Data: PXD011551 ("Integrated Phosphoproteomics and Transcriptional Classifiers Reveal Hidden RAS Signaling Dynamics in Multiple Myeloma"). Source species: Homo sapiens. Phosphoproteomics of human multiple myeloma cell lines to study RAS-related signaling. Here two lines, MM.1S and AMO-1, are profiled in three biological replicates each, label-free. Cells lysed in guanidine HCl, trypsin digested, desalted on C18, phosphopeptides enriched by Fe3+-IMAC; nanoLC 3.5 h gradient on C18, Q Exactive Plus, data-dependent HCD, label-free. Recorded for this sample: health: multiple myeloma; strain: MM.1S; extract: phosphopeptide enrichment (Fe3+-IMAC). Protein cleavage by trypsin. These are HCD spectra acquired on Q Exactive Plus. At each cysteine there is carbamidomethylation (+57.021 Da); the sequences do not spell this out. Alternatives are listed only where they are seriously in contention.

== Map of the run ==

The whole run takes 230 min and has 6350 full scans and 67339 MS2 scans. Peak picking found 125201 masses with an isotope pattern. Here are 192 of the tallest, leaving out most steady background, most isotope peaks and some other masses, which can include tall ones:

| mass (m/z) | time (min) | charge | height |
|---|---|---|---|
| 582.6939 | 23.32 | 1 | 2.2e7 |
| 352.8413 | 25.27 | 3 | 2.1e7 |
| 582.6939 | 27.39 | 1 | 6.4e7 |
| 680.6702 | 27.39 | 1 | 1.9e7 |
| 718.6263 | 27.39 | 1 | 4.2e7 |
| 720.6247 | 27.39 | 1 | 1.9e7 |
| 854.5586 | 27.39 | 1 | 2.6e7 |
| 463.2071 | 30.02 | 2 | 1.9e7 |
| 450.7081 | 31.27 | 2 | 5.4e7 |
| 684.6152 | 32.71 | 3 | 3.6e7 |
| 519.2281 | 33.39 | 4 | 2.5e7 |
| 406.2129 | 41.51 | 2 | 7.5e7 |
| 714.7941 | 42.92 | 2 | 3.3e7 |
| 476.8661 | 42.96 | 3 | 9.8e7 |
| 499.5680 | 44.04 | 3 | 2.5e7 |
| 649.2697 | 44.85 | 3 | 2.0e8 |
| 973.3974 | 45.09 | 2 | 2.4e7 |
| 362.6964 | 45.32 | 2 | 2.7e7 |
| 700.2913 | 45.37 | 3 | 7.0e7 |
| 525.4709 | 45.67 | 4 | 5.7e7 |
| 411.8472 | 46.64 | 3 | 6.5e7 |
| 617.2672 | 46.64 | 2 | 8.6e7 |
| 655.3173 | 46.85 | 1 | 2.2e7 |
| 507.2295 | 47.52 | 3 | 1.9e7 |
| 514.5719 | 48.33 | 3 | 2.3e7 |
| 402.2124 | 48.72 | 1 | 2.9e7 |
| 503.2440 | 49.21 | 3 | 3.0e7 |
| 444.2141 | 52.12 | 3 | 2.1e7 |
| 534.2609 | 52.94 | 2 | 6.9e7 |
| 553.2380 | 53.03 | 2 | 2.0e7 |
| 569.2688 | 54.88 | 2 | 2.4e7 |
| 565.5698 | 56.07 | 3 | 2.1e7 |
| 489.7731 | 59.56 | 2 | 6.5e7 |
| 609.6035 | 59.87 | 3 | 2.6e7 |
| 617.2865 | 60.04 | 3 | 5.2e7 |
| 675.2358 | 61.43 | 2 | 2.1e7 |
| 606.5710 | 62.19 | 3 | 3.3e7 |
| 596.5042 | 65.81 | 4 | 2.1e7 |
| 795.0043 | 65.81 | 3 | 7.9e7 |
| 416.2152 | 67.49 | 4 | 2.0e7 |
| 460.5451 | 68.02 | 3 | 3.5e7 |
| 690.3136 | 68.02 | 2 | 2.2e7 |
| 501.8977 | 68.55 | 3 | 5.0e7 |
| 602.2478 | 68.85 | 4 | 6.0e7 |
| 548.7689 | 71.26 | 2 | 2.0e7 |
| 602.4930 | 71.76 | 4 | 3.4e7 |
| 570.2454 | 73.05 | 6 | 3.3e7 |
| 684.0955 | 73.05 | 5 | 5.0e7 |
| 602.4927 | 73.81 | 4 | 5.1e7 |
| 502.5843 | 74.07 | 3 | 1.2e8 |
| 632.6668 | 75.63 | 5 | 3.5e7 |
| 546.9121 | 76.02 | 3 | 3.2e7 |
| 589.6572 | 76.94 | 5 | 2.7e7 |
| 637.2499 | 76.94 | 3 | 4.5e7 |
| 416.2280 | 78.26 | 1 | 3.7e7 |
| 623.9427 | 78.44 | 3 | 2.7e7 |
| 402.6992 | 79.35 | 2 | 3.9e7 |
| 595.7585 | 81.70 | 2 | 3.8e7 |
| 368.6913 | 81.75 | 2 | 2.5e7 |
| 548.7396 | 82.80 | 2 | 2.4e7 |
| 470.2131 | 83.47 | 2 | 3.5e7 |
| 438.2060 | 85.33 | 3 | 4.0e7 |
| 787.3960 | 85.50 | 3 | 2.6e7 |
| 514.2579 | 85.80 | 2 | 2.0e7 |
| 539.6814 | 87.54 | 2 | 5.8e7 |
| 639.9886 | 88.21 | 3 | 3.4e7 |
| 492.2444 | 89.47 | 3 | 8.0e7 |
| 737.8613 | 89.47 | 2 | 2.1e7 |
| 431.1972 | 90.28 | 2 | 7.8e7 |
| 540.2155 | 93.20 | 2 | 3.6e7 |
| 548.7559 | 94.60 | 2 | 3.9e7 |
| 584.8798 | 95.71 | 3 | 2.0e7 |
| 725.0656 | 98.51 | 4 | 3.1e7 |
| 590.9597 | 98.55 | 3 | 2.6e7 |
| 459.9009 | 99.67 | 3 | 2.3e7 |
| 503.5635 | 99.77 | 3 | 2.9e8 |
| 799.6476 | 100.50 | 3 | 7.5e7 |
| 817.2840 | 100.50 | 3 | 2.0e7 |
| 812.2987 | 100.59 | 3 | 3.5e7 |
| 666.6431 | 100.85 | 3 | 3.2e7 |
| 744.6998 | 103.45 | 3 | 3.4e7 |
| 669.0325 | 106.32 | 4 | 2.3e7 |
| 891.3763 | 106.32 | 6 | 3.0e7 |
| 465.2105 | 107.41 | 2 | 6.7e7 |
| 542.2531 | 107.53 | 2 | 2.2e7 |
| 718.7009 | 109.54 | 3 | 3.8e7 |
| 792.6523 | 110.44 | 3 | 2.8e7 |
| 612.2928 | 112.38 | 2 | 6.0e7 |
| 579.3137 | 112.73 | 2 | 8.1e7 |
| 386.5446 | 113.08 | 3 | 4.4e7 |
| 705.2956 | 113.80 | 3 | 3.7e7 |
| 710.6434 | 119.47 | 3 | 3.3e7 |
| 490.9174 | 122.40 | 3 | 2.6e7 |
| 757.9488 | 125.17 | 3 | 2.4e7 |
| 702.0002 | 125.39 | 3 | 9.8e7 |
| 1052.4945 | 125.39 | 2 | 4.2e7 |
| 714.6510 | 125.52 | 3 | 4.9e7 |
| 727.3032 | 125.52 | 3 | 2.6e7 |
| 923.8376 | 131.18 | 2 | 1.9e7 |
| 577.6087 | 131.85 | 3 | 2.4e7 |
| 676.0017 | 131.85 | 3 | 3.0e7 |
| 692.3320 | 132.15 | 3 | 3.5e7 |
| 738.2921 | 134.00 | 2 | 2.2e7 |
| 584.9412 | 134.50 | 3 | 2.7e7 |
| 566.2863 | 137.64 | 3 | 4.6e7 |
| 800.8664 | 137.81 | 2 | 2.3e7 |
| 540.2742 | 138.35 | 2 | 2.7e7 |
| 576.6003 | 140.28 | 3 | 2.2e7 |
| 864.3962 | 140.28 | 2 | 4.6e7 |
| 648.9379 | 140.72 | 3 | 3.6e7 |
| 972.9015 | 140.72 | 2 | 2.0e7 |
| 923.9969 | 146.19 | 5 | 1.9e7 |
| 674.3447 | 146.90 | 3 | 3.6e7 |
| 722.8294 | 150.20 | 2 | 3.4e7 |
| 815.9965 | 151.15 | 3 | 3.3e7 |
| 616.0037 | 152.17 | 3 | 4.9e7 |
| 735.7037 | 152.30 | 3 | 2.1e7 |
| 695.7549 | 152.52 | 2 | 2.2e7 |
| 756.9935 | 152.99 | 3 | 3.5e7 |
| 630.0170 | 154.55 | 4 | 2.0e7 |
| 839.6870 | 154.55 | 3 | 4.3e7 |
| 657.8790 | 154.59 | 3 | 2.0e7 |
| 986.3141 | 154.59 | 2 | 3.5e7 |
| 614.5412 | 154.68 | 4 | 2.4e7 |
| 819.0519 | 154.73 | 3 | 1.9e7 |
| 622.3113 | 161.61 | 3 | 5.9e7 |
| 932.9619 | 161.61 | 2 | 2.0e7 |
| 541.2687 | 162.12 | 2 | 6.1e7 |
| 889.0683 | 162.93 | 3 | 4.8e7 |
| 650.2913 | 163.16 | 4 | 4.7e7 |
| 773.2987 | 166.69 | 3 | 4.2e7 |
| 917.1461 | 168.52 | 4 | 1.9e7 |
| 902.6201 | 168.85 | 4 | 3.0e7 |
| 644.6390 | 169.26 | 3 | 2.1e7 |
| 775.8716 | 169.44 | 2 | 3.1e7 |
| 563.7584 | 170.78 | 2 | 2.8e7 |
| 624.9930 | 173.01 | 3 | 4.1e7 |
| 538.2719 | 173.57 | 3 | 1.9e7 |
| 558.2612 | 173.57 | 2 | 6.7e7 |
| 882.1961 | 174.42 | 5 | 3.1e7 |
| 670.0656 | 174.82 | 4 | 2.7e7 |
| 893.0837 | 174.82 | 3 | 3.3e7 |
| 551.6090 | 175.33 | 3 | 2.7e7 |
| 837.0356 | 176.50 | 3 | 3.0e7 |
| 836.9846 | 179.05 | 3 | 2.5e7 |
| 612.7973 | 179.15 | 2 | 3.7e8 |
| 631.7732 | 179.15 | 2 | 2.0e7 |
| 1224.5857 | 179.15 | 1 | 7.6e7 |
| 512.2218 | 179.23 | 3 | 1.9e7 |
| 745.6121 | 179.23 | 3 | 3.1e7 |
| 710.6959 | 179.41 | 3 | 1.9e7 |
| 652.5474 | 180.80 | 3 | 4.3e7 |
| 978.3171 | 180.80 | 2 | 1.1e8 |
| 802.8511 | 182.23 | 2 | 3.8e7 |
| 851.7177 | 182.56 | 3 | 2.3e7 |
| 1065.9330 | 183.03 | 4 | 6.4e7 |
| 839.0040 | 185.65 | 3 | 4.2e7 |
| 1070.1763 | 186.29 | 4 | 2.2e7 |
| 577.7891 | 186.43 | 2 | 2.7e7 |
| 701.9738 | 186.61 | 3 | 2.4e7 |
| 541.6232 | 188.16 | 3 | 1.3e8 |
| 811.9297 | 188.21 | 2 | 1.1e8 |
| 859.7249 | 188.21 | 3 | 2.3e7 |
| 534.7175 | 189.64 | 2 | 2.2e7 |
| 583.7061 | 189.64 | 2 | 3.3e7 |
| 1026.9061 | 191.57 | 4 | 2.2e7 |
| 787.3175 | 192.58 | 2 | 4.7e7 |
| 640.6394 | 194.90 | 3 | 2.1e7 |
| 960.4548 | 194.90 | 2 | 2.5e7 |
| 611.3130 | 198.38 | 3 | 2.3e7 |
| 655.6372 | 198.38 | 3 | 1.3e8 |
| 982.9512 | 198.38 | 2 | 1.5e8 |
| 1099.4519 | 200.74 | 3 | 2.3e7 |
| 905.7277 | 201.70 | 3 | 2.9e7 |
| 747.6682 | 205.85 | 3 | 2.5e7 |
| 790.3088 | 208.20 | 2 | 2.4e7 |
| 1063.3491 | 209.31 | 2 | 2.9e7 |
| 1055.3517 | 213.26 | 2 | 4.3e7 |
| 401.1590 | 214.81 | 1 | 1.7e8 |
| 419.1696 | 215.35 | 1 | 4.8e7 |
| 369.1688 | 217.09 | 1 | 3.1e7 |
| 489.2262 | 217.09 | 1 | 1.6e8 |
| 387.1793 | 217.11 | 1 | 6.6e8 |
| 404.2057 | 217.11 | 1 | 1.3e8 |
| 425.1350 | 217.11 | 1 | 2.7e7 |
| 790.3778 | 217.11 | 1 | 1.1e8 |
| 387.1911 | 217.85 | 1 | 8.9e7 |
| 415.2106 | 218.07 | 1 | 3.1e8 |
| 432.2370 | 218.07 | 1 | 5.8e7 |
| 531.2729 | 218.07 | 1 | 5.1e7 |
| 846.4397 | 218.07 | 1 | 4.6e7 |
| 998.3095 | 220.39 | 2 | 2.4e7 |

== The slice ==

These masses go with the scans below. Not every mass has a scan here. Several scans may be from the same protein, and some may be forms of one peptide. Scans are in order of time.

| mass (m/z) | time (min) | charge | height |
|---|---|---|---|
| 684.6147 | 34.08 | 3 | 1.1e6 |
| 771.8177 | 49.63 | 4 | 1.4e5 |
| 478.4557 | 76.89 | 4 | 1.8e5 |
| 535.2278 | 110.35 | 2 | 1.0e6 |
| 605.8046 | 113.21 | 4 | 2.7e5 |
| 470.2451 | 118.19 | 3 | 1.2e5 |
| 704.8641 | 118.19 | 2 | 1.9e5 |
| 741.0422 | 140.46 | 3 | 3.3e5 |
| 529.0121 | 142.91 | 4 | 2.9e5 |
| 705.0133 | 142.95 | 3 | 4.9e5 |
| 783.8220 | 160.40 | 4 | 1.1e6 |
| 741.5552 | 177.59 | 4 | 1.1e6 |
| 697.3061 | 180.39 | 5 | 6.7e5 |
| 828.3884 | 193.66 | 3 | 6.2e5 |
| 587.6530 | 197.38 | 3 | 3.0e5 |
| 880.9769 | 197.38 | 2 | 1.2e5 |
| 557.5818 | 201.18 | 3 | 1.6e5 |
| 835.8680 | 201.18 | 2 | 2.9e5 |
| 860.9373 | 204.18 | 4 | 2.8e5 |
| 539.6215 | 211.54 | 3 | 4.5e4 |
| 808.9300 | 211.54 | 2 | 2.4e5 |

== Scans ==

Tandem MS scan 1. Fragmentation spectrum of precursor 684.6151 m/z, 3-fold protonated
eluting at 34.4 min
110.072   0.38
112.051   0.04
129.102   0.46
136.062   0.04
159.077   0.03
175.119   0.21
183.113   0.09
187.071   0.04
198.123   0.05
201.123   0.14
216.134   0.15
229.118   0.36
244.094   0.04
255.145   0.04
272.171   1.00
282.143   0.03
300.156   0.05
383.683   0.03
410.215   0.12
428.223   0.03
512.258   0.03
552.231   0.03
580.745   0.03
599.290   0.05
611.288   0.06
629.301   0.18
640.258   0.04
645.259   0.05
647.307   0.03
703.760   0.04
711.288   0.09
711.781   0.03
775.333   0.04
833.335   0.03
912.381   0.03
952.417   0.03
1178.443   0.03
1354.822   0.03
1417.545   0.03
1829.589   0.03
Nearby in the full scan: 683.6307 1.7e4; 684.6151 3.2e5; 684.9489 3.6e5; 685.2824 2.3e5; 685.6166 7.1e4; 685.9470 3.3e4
Interpretation: IDASKNEEDEGHSNSS(+79.97)PR
Estimated confidence: 90%
Other possibilities: IDASKNEEDEGHSNS(+79.97)SPR 5%
Too few site-determining ions to place the modification firmly.
Protein: Heterogeneous nuclear ribonucleoprotein D0 (HNRNPD, Q14103)
Interpreted peaks, taking the likeliest candidate: 110.072 Imm-H, 159.077 internal AS, 175.119 y1, 187.071 internal DA, 198.123 internal SK-H2O, 201.123 a2, 216.134 internal SK, 229.118 b2, 244.094 internal NE, 255.145 y2-NH3, 272.171 y2, 282.143 b3-H2O, 300.156 b3, 383.683 y7-H3PO4^2, 428.223 y4-H3PO4, 629.301 y6-H3PO4, 833.335 y14^2, 952.417 y9-H3PO4

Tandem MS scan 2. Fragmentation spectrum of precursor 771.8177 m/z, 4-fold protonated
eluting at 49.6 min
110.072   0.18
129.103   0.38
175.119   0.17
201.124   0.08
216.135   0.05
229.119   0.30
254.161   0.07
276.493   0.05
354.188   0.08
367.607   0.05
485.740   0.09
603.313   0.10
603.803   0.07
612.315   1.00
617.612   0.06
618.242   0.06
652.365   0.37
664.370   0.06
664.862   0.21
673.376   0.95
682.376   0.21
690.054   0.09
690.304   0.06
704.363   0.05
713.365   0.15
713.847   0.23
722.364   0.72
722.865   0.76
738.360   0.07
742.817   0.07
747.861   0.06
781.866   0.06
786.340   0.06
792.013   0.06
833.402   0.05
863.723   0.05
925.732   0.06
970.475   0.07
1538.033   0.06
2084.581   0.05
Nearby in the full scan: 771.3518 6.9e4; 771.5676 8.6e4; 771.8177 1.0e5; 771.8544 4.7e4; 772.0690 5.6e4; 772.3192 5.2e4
Interpretation: IDAS(+79.97)KNEEDEGHSNSS(+79.97)PRHSEAATAQR as its M+1 isotope
Estimated confidence: 30%
Other possibilities: IDASKNEEDEGHS(+79.97)NSS(+79.97)PRHSEAATAQR as its M+1 isotope 15%; IDASKNEEDEGHSNS(+79.97)S(+79.97)PRHSEAATAQR as its M+1 isotope 10%
Too few site-determining ions to place the modification firmly.
Protein: Heterogeneous nuclear ribonucleoprotein D0 (HNRNPD, Q14103), if the peptide is right
Interpreted peaks, taking the likeliest candidate: 110.072 Imm-H, 175.119 y1, 201.124 a2, 229.119 b2, 485.740 y9^2, 603.313 y11-H2O^2, 603.803 y11-NH3^2, 612.315 y11^2, 833.402 y8, 970.475 y9

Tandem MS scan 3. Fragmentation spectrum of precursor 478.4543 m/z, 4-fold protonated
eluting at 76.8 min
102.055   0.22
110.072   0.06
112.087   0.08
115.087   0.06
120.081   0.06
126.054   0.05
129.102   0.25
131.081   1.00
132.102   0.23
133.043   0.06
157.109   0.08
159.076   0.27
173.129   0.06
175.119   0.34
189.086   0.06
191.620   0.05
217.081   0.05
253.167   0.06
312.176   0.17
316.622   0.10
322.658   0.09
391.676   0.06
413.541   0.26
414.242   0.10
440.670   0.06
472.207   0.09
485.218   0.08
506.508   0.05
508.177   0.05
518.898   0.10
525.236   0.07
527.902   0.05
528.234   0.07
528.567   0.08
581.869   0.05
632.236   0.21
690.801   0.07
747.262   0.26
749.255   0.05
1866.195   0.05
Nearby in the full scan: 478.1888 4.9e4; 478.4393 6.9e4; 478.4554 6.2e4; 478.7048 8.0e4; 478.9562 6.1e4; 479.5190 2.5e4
Interpretation: SAGSLRPSQS(+79.97)LDCCHR
Estimated confidence: 35%
Other possibilities: SAGSLRPS(+79.97)QSLDCCHR 35%; SAGS(+79.97)LRPSQSLDCCHR 20%
Too few site-determining ions to place the modification firmly.
Protein: DENN domain-containing protein 1C (DENND1C, Q8IV53)
Interpreted peaks, taking the likeliest candidate: 110.072 Imm-H, 112.087 Imm-R-NH3, 131.081 a2, 133.043 Imm-C(cam), 157.109 y1-H2O, 159.076 b2, 175.119 y1, 312.176 y2, 316.622 y4^2, 414.242 internal GSLR, 472.207 y3, 632.236 y4, 747.262 y5

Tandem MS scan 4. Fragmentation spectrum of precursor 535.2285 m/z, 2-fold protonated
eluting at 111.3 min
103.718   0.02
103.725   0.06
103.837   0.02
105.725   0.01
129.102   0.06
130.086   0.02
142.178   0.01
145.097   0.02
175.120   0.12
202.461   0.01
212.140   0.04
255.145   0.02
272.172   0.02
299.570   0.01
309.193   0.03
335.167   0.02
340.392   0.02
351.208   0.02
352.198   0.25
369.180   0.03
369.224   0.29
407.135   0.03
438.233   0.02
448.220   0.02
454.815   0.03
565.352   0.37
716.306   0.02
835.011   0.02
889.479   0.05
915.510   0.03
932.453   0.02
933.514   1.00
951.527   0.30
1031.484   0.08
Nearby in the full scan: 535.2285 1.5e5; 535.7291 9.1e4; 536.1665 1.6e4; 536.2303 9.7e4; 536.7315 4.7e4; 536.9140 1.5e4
Interpretation: AT(+79.97)AT(+79.97)PVPPR
Estimated confidence: 99%
Other possibilities: nothing close
Protein: Lamin-B1 (LMNB1, P20700)
Interpreted peaks: 175.120 y1, 255.145 y2-NH3, 272.172 y2, 352.198 y3-NH3, 369.224 y3, 407.135 b4-H3PO4, 565.352 y5

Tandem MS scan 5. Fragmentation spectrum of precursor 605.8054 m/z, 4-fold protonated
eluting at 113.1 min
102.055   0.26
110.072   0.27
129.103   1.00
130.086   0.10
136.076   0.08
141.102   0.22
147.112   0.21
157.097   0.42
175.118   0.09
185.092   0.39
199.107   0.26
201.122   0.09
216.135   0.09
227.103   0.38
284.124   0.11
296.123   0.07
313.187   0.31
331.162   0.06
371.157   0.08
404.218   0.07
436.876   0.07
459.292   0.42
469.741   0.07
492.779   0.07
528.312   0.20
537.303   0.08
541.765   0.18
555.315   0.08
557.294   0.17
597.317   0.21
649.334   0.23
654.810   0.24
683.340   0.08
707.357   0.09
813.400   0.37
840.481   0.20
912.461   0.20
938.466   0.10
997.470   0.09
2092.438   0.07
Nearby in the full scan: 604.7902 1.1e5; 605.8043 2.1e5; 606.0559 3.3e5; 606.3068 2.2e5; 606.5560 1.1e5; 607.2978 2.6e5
Interpretation: no confident match

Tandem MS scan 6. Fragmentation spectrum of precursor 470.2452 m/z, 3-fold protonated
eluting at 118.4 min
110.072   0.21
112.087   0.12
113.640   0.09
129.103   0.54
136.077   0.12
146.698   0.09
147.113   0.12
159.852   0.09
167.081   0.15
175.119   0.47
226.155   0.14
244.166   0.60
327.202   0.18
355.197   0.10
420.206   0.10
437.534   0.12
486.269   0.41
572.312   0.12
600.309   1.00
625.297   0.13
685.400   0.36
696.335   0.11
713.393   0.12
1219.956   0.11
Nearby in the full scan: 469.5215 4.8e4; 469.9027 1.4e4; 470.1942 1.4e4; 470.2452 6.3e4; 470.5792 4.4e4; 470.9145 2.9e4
Interpretation: RVTENLASLT(+79.97)PK
Estimated confidence: 90%
Other possibilities: RVTENLAS(+79.97)LTPK 5%
Too few site-determining ions to place the modification firmly.
Protein: Splicing factor ESS-2 homolog (ESS2, Q96DF8)
Interpreted peaks, taking the likeliest candidate: 112.087 Imm-R-NH3, 129.103 y1-H2O, 147.113 y1, 226.155 y2-H2O, 244.166 y2, 327.202 y3-H3PO4, 486.269 b4, 572.312 a5, 600.309 b5, 625.297 y5, 685.400 a6, 696.335 y6, 713.393 b6

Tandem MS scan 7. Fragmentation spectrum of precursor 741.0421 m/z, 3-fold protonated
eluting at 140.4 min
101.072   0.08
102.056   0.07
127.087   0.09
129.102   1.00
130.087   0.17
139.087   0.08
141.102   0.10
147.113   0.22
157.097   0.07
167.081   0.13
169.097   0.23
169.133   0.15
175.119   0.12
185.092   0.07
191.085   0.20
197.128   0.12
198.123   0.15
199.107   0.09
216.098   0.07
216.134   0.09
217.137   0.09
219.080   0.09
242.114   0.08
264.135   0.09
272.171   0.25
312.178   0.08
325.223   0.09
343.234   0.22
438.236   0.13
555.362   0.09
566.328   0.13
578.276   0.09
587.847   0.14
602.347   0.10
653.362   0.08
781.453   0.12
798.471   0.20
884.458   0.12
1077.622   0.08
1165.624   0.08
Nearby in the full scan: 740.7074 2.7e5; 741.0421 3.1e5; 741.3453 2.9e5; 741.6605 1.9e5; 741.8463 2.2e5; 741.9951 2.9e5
Interpretation: KSPSGPVKS(+79.97)PPLS(+79.97)PVGTTPVK as its M+1 isotope
Estimated confidence: 95%
Other possibilities: nothing close
Protein: Ashwin (C2orf49, Q9BVC5)
Interpreted peaks: 129.102 y1-H2O, 130.087 y1-NH3, 147.113 y1, 157.097 b3^2, 198.123 b2-H2O, 199.107 b2-NH3, 216.134 b2, 242.114 internal PSG, 325.223 y3-H2O, 343.234 y3, 438.236 internal PSGPV, 566.328 internal PSGPVK, 587.847 y12-H3PO4^2, 602.347 y6, 653.362 b7, 781.453 b8, 798.471 y8, 1077.622 y11-H3PO4

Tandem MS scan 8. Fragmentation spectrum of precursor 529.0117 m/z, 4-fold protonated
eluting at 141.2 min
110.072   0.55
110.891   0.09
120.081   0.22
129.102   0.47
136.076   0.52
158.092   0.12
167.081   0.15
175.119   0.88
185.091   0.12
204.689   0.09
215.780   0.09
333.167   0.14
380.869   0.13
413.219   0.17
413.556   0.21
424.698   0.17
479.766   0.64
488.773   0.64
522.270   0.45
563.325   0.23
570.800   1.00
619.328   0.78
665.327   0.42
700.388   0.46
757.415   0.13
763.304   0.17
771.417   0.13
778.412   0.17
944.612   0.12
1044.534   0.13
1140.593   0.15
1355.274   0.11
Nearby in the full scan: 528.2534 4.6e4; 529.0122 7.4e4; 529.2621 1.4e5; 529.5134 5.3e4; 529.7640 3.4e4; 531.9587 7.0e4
Interpretation: TPKDS(+79.97)PGIPPSANAHQLFR
Estimated confidence: 70%
Other possibilities: T(+79.97)PKDSPGIPPSANAHQLFR 15%
Too few site-determining ions to place the modification firmly.
Protein: Ribosomal protein S6 kinase alpha-3 (RPS6KA3, P51812)
Interpreted peaks, taking the likeliest candidate: 110.072 Imm-H, 120.081 Imm-F, 158.092 y1-NH3, 167.081 internal PS-H2O, 175.119 y1, 185.091 internal PS, 333.167 b7-H3PO4^2, 380.869 y10^3, 413.219 y11^3, 413.556 y11^3 isotope, 522.270 y9^2, 563.325 y4, 570.800 y10^2, 619.328 y11^2, 665.327 b7-H3PO4, 700.388 y5, 763.304 b7, 771.417 y6, 778.412 b8-H3PO4, 1140.593 y10

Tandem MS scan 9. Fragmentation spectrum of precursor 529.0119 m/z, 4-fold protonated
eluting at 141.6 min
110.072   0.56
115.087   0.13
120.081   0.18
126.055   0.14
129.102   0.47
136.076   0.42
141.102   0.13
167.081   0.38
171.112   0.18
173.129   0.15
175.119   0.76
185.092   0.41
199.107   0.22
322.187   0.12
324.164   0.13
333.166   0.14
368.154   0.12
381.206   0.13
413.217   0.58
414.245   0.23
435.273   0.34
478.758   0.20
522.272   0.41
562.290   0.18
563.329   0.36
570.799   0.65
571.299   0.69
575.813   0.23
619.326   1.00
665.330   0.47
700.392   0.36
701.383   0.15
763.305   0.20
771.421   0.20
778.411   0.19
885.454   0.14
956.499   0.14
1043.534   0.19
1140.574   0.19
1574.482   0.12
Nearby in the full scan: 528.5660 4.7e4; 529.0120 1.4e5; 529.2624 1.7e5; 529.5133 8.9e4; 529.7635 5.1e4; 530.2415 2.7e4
Interpretation: TPKDS(+79.97)PGIPPSANAHQLFR
Estimated confidence: 98%
Other possibilities: nothing close
Protein: Ribosomal protein S6 kinase alpha-3 (RPS6KA3, P51812)
Interpreted peaks: 110.072 Imm-H, 120.081 Imm-F, 167.081 internal PS-H2O, 171.112 a2, 175.119 y1, 185.092 internal PS, 199.107 b2, 322.187 y2, 333.166 b7-H3PO4^2, 413.217 y11^3, 435.273 y3, 478.758 y8^2, 522.272 y9^2, 562.290 y10-NH3^2, 563.329 y4, 570.799 y10^2, 571.299 y10^2 isotope, 619.326 y11^2, 665.330 b7-H3PO4, 700.392 y5, 763.305 b7, 771.421 y6, 778.411 b8-H3PO4, 885.454 y7, 956.499 y8, 1043.534 y9, 1140.574 y10

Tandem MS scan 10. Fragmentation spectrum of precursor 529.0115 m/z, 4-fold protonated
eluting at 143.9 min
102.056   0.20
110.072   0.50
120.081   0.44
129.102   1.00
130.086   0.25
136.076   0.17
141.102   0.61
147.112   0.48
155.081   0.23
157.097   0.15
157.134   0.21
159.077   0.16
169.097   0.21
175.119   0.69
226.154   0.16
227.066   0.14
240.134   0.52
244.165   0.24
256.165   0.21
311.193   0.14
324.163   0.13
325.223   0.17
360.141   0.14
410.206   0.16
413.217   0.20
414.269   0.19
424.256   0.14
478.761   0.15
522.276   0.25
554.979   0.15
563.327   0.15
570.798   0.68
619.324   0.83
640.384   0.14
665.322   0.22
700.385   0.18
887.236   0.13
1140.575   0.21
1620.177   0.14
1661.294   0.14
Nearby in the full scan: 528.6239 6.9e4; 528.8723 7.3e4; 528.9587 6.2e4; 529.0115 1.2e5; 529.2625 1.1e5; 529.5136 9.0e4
Same precursor as scan 9, but 2 min later. The peaks in common include that scan's y4, y5, y8^2, y9^2, y10, y10^2, y11^2 and y11^3.
Interpretation: TPKDS(+79.97)PGIPPSANAHQLFR
Estimated confidence: 75%
Other possibilities: T(+79.97)PKDSPGIPPSANAHQLFR 15%
Too few site-determining ions to place the modification firmly.
Protein: Ribosomal protein S6 kinase alpha-3 (RPS6KA3, P51812)
Interpreted peaks, taking the likeliest candidate: 110.072 Imm-H, 120.081 Imm-F, 155.081 internal PG, 159.077 internal SA, 175.119 y1, 226.154 internal PK, 413.217 y11^3, 478.761 y8^2, 522.276 y9^2, 563.327 y4, 570.798 y10^2, 619.324 y11^2, 665.322 b7-H3PO4, 700.385 y5, 1140.575 y10

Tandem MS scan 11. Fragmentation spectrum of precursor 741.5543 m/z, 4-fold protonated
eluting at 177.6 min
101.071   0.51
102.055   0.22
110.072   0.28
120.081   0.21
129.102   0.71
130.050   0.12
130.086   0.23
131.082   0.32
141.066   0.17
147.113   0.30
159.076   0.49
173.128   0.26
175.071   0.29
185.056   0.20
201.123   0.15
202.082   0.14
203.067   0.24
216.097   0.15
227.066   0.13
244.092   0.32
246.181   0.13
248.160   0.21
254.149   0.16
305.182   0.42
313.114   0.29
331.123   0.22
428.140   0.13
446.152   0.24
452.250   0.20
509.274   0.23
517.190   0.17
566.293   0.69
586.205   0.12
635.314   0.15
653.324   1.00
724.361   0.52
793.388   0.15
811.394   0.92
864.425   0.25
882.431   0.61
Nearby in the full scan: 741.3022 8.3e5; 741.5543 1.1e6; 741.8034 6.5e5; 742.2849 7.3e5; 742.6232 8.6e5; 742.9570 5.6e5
Interpretation: DSQDASAEQS(+79.97)DHDDEVASLASASGGFGTK as its M+1 isotope
Estimated confidence: 50%
Other possibilities: DSQDASAEQSDHDDEVAS(+79.97)LASASGGFGTK as its M+1 isotope 35%; DSQDAS(+79.97)AEQSDHDDEVASLASASGGFGTK as its M+1 isotope 10%
Too few site-determining ions to place the modification firmly.
Protein: Enhancer of mRNA-decapping protein 4 (EDC4, Q6P2E9)
Interpreted peaks, taking the likeliest candidate: 101.071 Imm-Q, 102.055 Imm-E, 110.072 Imm-H, 120.081 Imm-F, 129.102 y1-H2O, 130.086 y1-NH3, 131.082 internal AS-CO, 141.066 internal AS-H2O, 147.113 y1, 159.076 internal AS, 173.128 internal SL-CO, 175.071 a2, 185.056 b2-H2O, 201.123 internal SL, 202.082 internal SGG, 203.067 b2, 216.097 internal SQ, 244.092 internal QD, 248.160 y2, 305.182 y3, 313.114 b3-H2O, 331.123 b3, 428.140 b4-H2O, 446.152 b4, 452.250 y4, 509.274 y5, 517.190 b5, 566.293 y6, 586.205 b6-H2O, 635.314 y7-H2O, 653.324 y7, 724.361 y8, 793.388 y9-H2O, 811.394 y9, 864.425 y10-H2O, 882.431 y10

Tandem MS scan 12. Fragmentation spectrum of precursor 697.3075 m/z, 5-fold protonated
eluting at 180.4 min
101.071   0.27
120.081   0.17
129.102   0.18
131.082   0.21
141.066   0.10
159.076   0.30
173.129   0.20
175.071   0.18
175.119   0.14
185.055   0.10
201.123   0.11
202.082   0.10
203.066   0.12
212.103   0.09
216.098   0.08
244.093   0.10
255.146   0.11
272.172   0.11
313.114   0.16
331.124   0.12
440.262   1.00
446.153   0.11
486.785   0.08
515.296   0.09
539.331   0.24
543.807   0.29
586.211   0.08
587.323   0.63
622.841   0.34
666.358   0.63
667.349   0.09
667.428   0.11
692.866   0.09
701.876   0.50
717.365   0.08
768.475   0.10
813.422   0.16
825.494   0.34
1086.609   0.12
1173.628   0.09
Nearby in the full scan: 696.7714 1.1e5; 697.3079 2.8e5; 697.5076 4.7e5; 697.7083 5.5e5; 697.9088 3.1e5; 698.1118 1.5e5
Interpretation: DSQDAS(+79.97)AEQSDHDDEVASLASASGGFGTKVPAPR
Estimated confidence: 35%
Other possibilities: DSQDASAEQS(+79.97)DHDDEVASLASASGGFGTKVPAPR 35%; DSQDASAEQSDHDDEVAS(+79.97)LASASGGFGTKVPAPR 25%
Too few site-determining ions to place the modification firmly.
Protein: Enhancer of mRNA-decapping protein 4 (EDC4, Q6P2E9)
Interpreted peaks, taking the likeliest candidate: 101.071 Imm-Q, 120.081 Imm-F, 131.082 internal AS-CO, 141.066 internal AS-H2O, 159.076 internal AS, 173.129 internal SL-CO, 175.071 a2, 175.119 y1, 185.055 b2-H2O, 201.123 internal SL, 202.082 internal SGG, 203.066 b2, 216.098 internal SQ, 244.093 internal QD, 255.146 y2-NH3, 272.172 y2, 313.114 b3-H2O, 331.124 b3, 440.262 y4, 446.153 b4, 486.785 y9^2, 515.296 y10^2, 539.331 y5, 543.807 y11^2, 586.211 b6-H3PO4, 587.323 y12^2, 622.841 y13^2, 666.358 y14^2, 667.428 y6, 692.866 y15-H2O^2, 701.876 y15^2, 768.475 y7, 825.494 y8, 1086.609 y11, 1173.628 y12

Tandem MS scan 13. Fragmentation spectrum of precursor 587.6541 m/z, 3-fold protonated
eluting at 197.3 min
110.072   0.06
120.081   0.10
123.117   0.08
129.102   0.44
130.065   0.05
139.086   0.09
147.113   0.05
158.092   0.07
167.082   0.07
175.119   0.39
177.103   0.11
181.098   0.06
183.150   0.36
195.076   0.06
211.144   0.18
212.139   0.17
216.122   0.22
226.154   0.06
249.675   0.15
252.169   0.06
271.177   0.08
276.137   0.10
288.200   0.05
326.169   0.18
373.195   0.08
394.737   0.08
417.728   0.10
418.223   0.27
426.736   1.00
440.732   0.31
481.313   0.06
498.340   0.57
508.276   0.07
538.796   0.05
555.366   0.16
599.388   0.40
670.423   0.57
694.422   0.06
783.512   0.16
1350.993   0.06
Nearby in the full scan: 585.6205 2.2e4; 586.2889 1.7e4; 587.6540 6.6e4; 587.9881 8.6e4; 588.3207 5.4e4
Interpretation: KM(+15.99)PLDLS(+79.97)PLATPIIR
Estimated confidence: 99%
Other possibilities: nothing close
Protein: Cyclic AMP-dependent transcription factor ATF-2 (ATF2, P15336)
Interpreted peaks: 158.092 y1-NH3, 175.119 y1, 183.150 internal PL-CO, 211.144 internal PL, 212.139 b2-CH4SO, 249.675 y4^2, 271.177 y2-NH3, 276.137 b2, 288.200 y2, 326.169 internal PLD, 373.195 b3, 440.732 b8-H3PO4^2, 481.313 y4-NH3, 498.340 y4, 599.388 y5, 670.423 y6, 694.422 y13-H3PO4^2, 783.512 y7

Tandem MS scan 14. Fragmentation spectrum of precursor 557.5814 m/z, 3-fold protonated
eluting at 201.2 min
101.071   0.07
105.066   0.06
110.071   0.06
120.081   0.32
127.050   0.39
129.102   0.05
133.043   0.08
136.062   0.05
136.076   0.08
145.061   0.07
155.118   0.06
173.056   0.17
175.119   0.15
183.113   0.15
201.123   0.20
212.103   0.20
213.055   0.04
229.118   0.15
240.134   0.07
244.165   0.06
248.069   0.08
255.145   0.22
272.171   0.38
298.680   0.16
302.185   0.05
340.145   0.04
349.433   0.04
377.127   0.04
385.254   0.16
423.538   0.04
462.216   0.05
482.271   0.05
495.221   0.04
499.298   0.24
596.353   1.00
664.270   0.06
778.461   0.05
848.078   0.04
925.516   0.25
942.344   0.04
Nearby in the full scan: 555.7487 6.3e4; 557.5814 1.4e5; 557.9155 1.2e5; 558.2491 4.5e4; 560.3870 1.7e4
Interpretation: GDLDSCFS(+79.97)LPNIPR
Estimated confidence: 95%
Other possibilities: nothing close
Protein: DENN domain-containing protein 1C (DENND1C, Q8IV53)
Interpreted peaks: 120.081 Imm-F, 133.043 Imm-C(cam), 145.061 a2, 173.056 b2, 175.119 y1, 201.123 internal DL-CO, 212.103 internal PN, 229.118 internal DL, 248.069 internal SC, 255.145 y2-NH3, 272.171 y2, 298.680 y5^2, 385.254 y3, 482.271 y4-NH3, 499.298 y4, 596.353 y5, 778.461 y7-H3PO4, 925.516 y8-H3PO4

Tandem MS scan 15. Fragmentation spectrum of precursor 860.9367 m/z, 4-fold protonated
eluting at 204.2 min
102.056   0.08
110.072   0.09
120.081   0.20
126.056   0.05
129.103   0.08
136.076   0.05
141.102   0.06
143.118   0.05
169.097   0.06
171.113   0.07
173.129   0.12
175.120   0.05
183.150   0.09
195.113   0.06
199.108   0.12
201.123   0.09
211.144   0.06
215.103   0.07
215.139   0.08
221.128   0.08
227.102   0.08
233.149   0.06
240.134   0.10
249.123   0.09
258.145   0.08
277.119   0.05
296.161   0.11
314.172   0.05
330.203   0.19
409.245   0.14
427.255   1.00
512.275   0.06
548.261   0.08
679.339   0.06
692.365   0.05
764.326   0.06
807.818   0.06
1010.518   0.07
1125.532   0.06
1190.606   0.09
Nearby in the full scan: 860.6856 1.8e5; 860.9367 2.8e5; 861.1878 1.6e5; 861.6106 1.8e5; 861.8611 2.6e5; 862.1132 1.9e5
Interpretation: VDSPLPSDKAPT(+79.97)PPGKGAAPESSLITFEAAPPTL as its M+2 isotope
Estimated confidence: 35%
Other possibilities: VDSPLPSDKAPTPPGKGAAPESS(+79.97)LITFEAAPPTL as its M+2 isotope 10%; VDSPLPSDKAPTPPGKGAAPES(+79.97)SLITFEAAPPTL as its M+2 isotope 10%; VDSPLPSDKAPTPPGKGAAPESSLIT(+79.97)FEAAPPTL as its M+2 isotope 5%
Too few site-determining ions to place the modification firmly.
Protein: Transmembrane protein 115 (TMEM115, Q12893), if the peptide is right
Interpreted peaks, taking the likeliest candidate: 102.056 Imm-E, 120.081 Imm-F, 141.102 internal AP-CO, 169.097 internal AP, 171.113 internal PT-CO, 173.129 internal SL-CO, 183.150 internal PL-CO, 195.113 internal PP, 199.108 internal PT, 201.123 internal SL, 211.144 internal PL, 215.103 b2, 215.139 y2-H2O, 221.128 internal TF-CO, 227.102 internal PE, 233.149 y2, 240.134 internal AAP, 249.123 internal TF, 277.119 internal FE, 296.161 internal PPT, 330.203 y3, 409.245 y4-H2O, 427.255 y4, 512.275 b5, 1010.518 b10, 1125.532 b23-NH3^2, 1190.606 b12-H3PO4

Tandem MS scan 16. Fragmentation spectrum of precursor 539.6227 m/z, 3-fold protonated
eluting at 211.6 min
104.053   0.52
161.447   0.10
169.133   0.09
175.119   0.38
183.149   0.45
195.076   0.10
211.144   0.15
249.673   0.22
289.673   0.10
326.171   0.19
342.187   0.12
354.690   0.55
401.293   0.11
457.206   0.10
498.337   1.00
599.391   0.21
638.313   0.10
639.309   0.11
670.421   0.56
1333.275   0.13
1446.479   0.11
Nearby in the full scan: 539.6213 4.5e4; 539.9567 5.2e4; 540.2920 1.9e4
Against scan 13, this peptide measures about 144.09 Da lighter. The peaks in common include scan 13's y1, y4, y4^2, y5 and y6.
Interpretation: MPLDLS(+79.97)PLATPIIR
Estimated confidence: 99%
Other possibilities: nothing close
Protein: Cyclic AMP-dependent transcription factor ATF-2 (ATF2, P15336)
Interpreted peaks: 104.053 Imm-M, 175.119 y1, 183.149 internal PL-CO, 211.144 internal PL, 249.673 y4^2, 326.171 internal PLD, 342.187 b3, 401.293 y3, 457.206 b4, 498.337 y4, 599.391 y5, 639.309 b6-H3PO4, 670.421 y6

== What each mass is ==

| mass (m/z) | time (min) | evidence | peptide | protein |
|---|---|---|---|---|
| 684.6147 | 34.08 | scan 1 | IDASKNEEDEGHSNSS(+79.97)PR (site uncertain) | HNRNPD |
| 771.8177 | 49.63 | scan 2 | IDAS(+79.97)KNEEDEGHSNSS(+79.97)PRHSEAATAQR as its M+1 isotope (only a guess) | HNRNPD, if the peptide is right |
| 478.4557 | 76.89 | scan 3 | SAGSLRPSQS(+79.97)LDCCHR (site uncertain) | DENND1C |
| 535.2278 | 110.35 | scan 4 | AT(+79.97)AT(+79.97)PVPPR | LMNB1 |
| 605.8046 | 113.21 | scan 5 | no label | - |
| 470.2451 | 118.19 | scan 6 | RVTENLASLT(+79.97)PK (site uncertain) | ESS2 |
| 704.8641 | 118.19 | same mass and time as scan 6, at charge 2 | RVTENLASLT(+79.97)PK (site uncertain) | ESS2 |
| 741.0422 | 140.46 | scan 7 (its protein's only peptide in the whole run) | KSPSGPVKS(+79.97)PPLS(+79.97)PVGTTPVK as its M+1 isotope | C2orf49 (rests on one peptide) |
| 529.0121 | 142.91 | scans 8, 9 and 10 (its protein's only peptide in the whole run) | TPKDS(+79.97)PGIPPSANAHQLFR | RPS6KA3 (rests on one peptide) |
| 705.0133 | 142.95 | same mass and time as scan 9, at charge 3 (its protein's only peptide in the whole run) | TPKDS(+79.97)PGIPPSANAHQLFR | RPS6KA3 (rests on one peptide) |
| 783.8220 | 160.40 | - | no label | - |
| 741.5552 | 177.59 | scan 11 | DSQDASAEQS(+79.97)DHDDEVASLASASGGFGTK as its M+1 isotope (site uncertain) | EDC4 |
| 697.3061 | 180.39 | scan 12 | DSQDAS(+79.97)AEQSDHDDEVASLASASGGFGTKVPAPR (site uncertain) | EDC4 |
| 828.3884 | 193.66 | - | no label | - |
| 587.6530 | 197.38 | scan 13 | KM(+15.99)PLDLS(+79.97)PLATPIIR | ATF2 |
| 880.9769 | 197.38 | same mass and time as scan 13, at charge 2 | KM(+15.99)PLDLS(+79.97)PLATPIIR | ATF2 |
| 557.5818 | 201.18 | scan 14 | GDLDSCFS(+79.97)LPNIPR | DENND1C |
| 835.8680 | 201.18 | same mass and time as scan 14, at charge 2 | GDLDSCFS(+79.97)LPNIPR | DENND1C |
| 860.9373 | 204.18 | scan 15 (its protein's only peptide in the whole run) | VDSPLPSDKAPT(+79.97)PPGKGAAPESSLITFEAAPPTL as its M+2 isotope (only a guess) | TMEM115, if the peptide is right (rests on one peptide) |
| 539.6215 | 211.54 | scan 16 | MPLDLS(+79.97)PLATPIIR | ATF2 |
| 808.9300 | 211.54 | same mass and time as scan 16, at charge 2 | MPLDLS(+79.97)PLATPIIR | ATF2 |

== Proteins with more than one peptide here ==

- Scans 3 and 14: 2 peptides of DENN domain-containing protein 1C (DENND1C, Q8IV53). These scans cover residues 573-602 of its 801 residues.
- Scans 11 and 12: 2 peptides of Enhancer of mRNA-decapping protein 4 (EDC4, Q6P2E9). These scans cover residues 870-903 of its 1401 residues.
- Scans 13 and 16: 2 peptides of Cyclic AMP-dependent transcription factor ATF-2 (ATF2, P15336). These scans cover residues 106-120 of its 505 residues.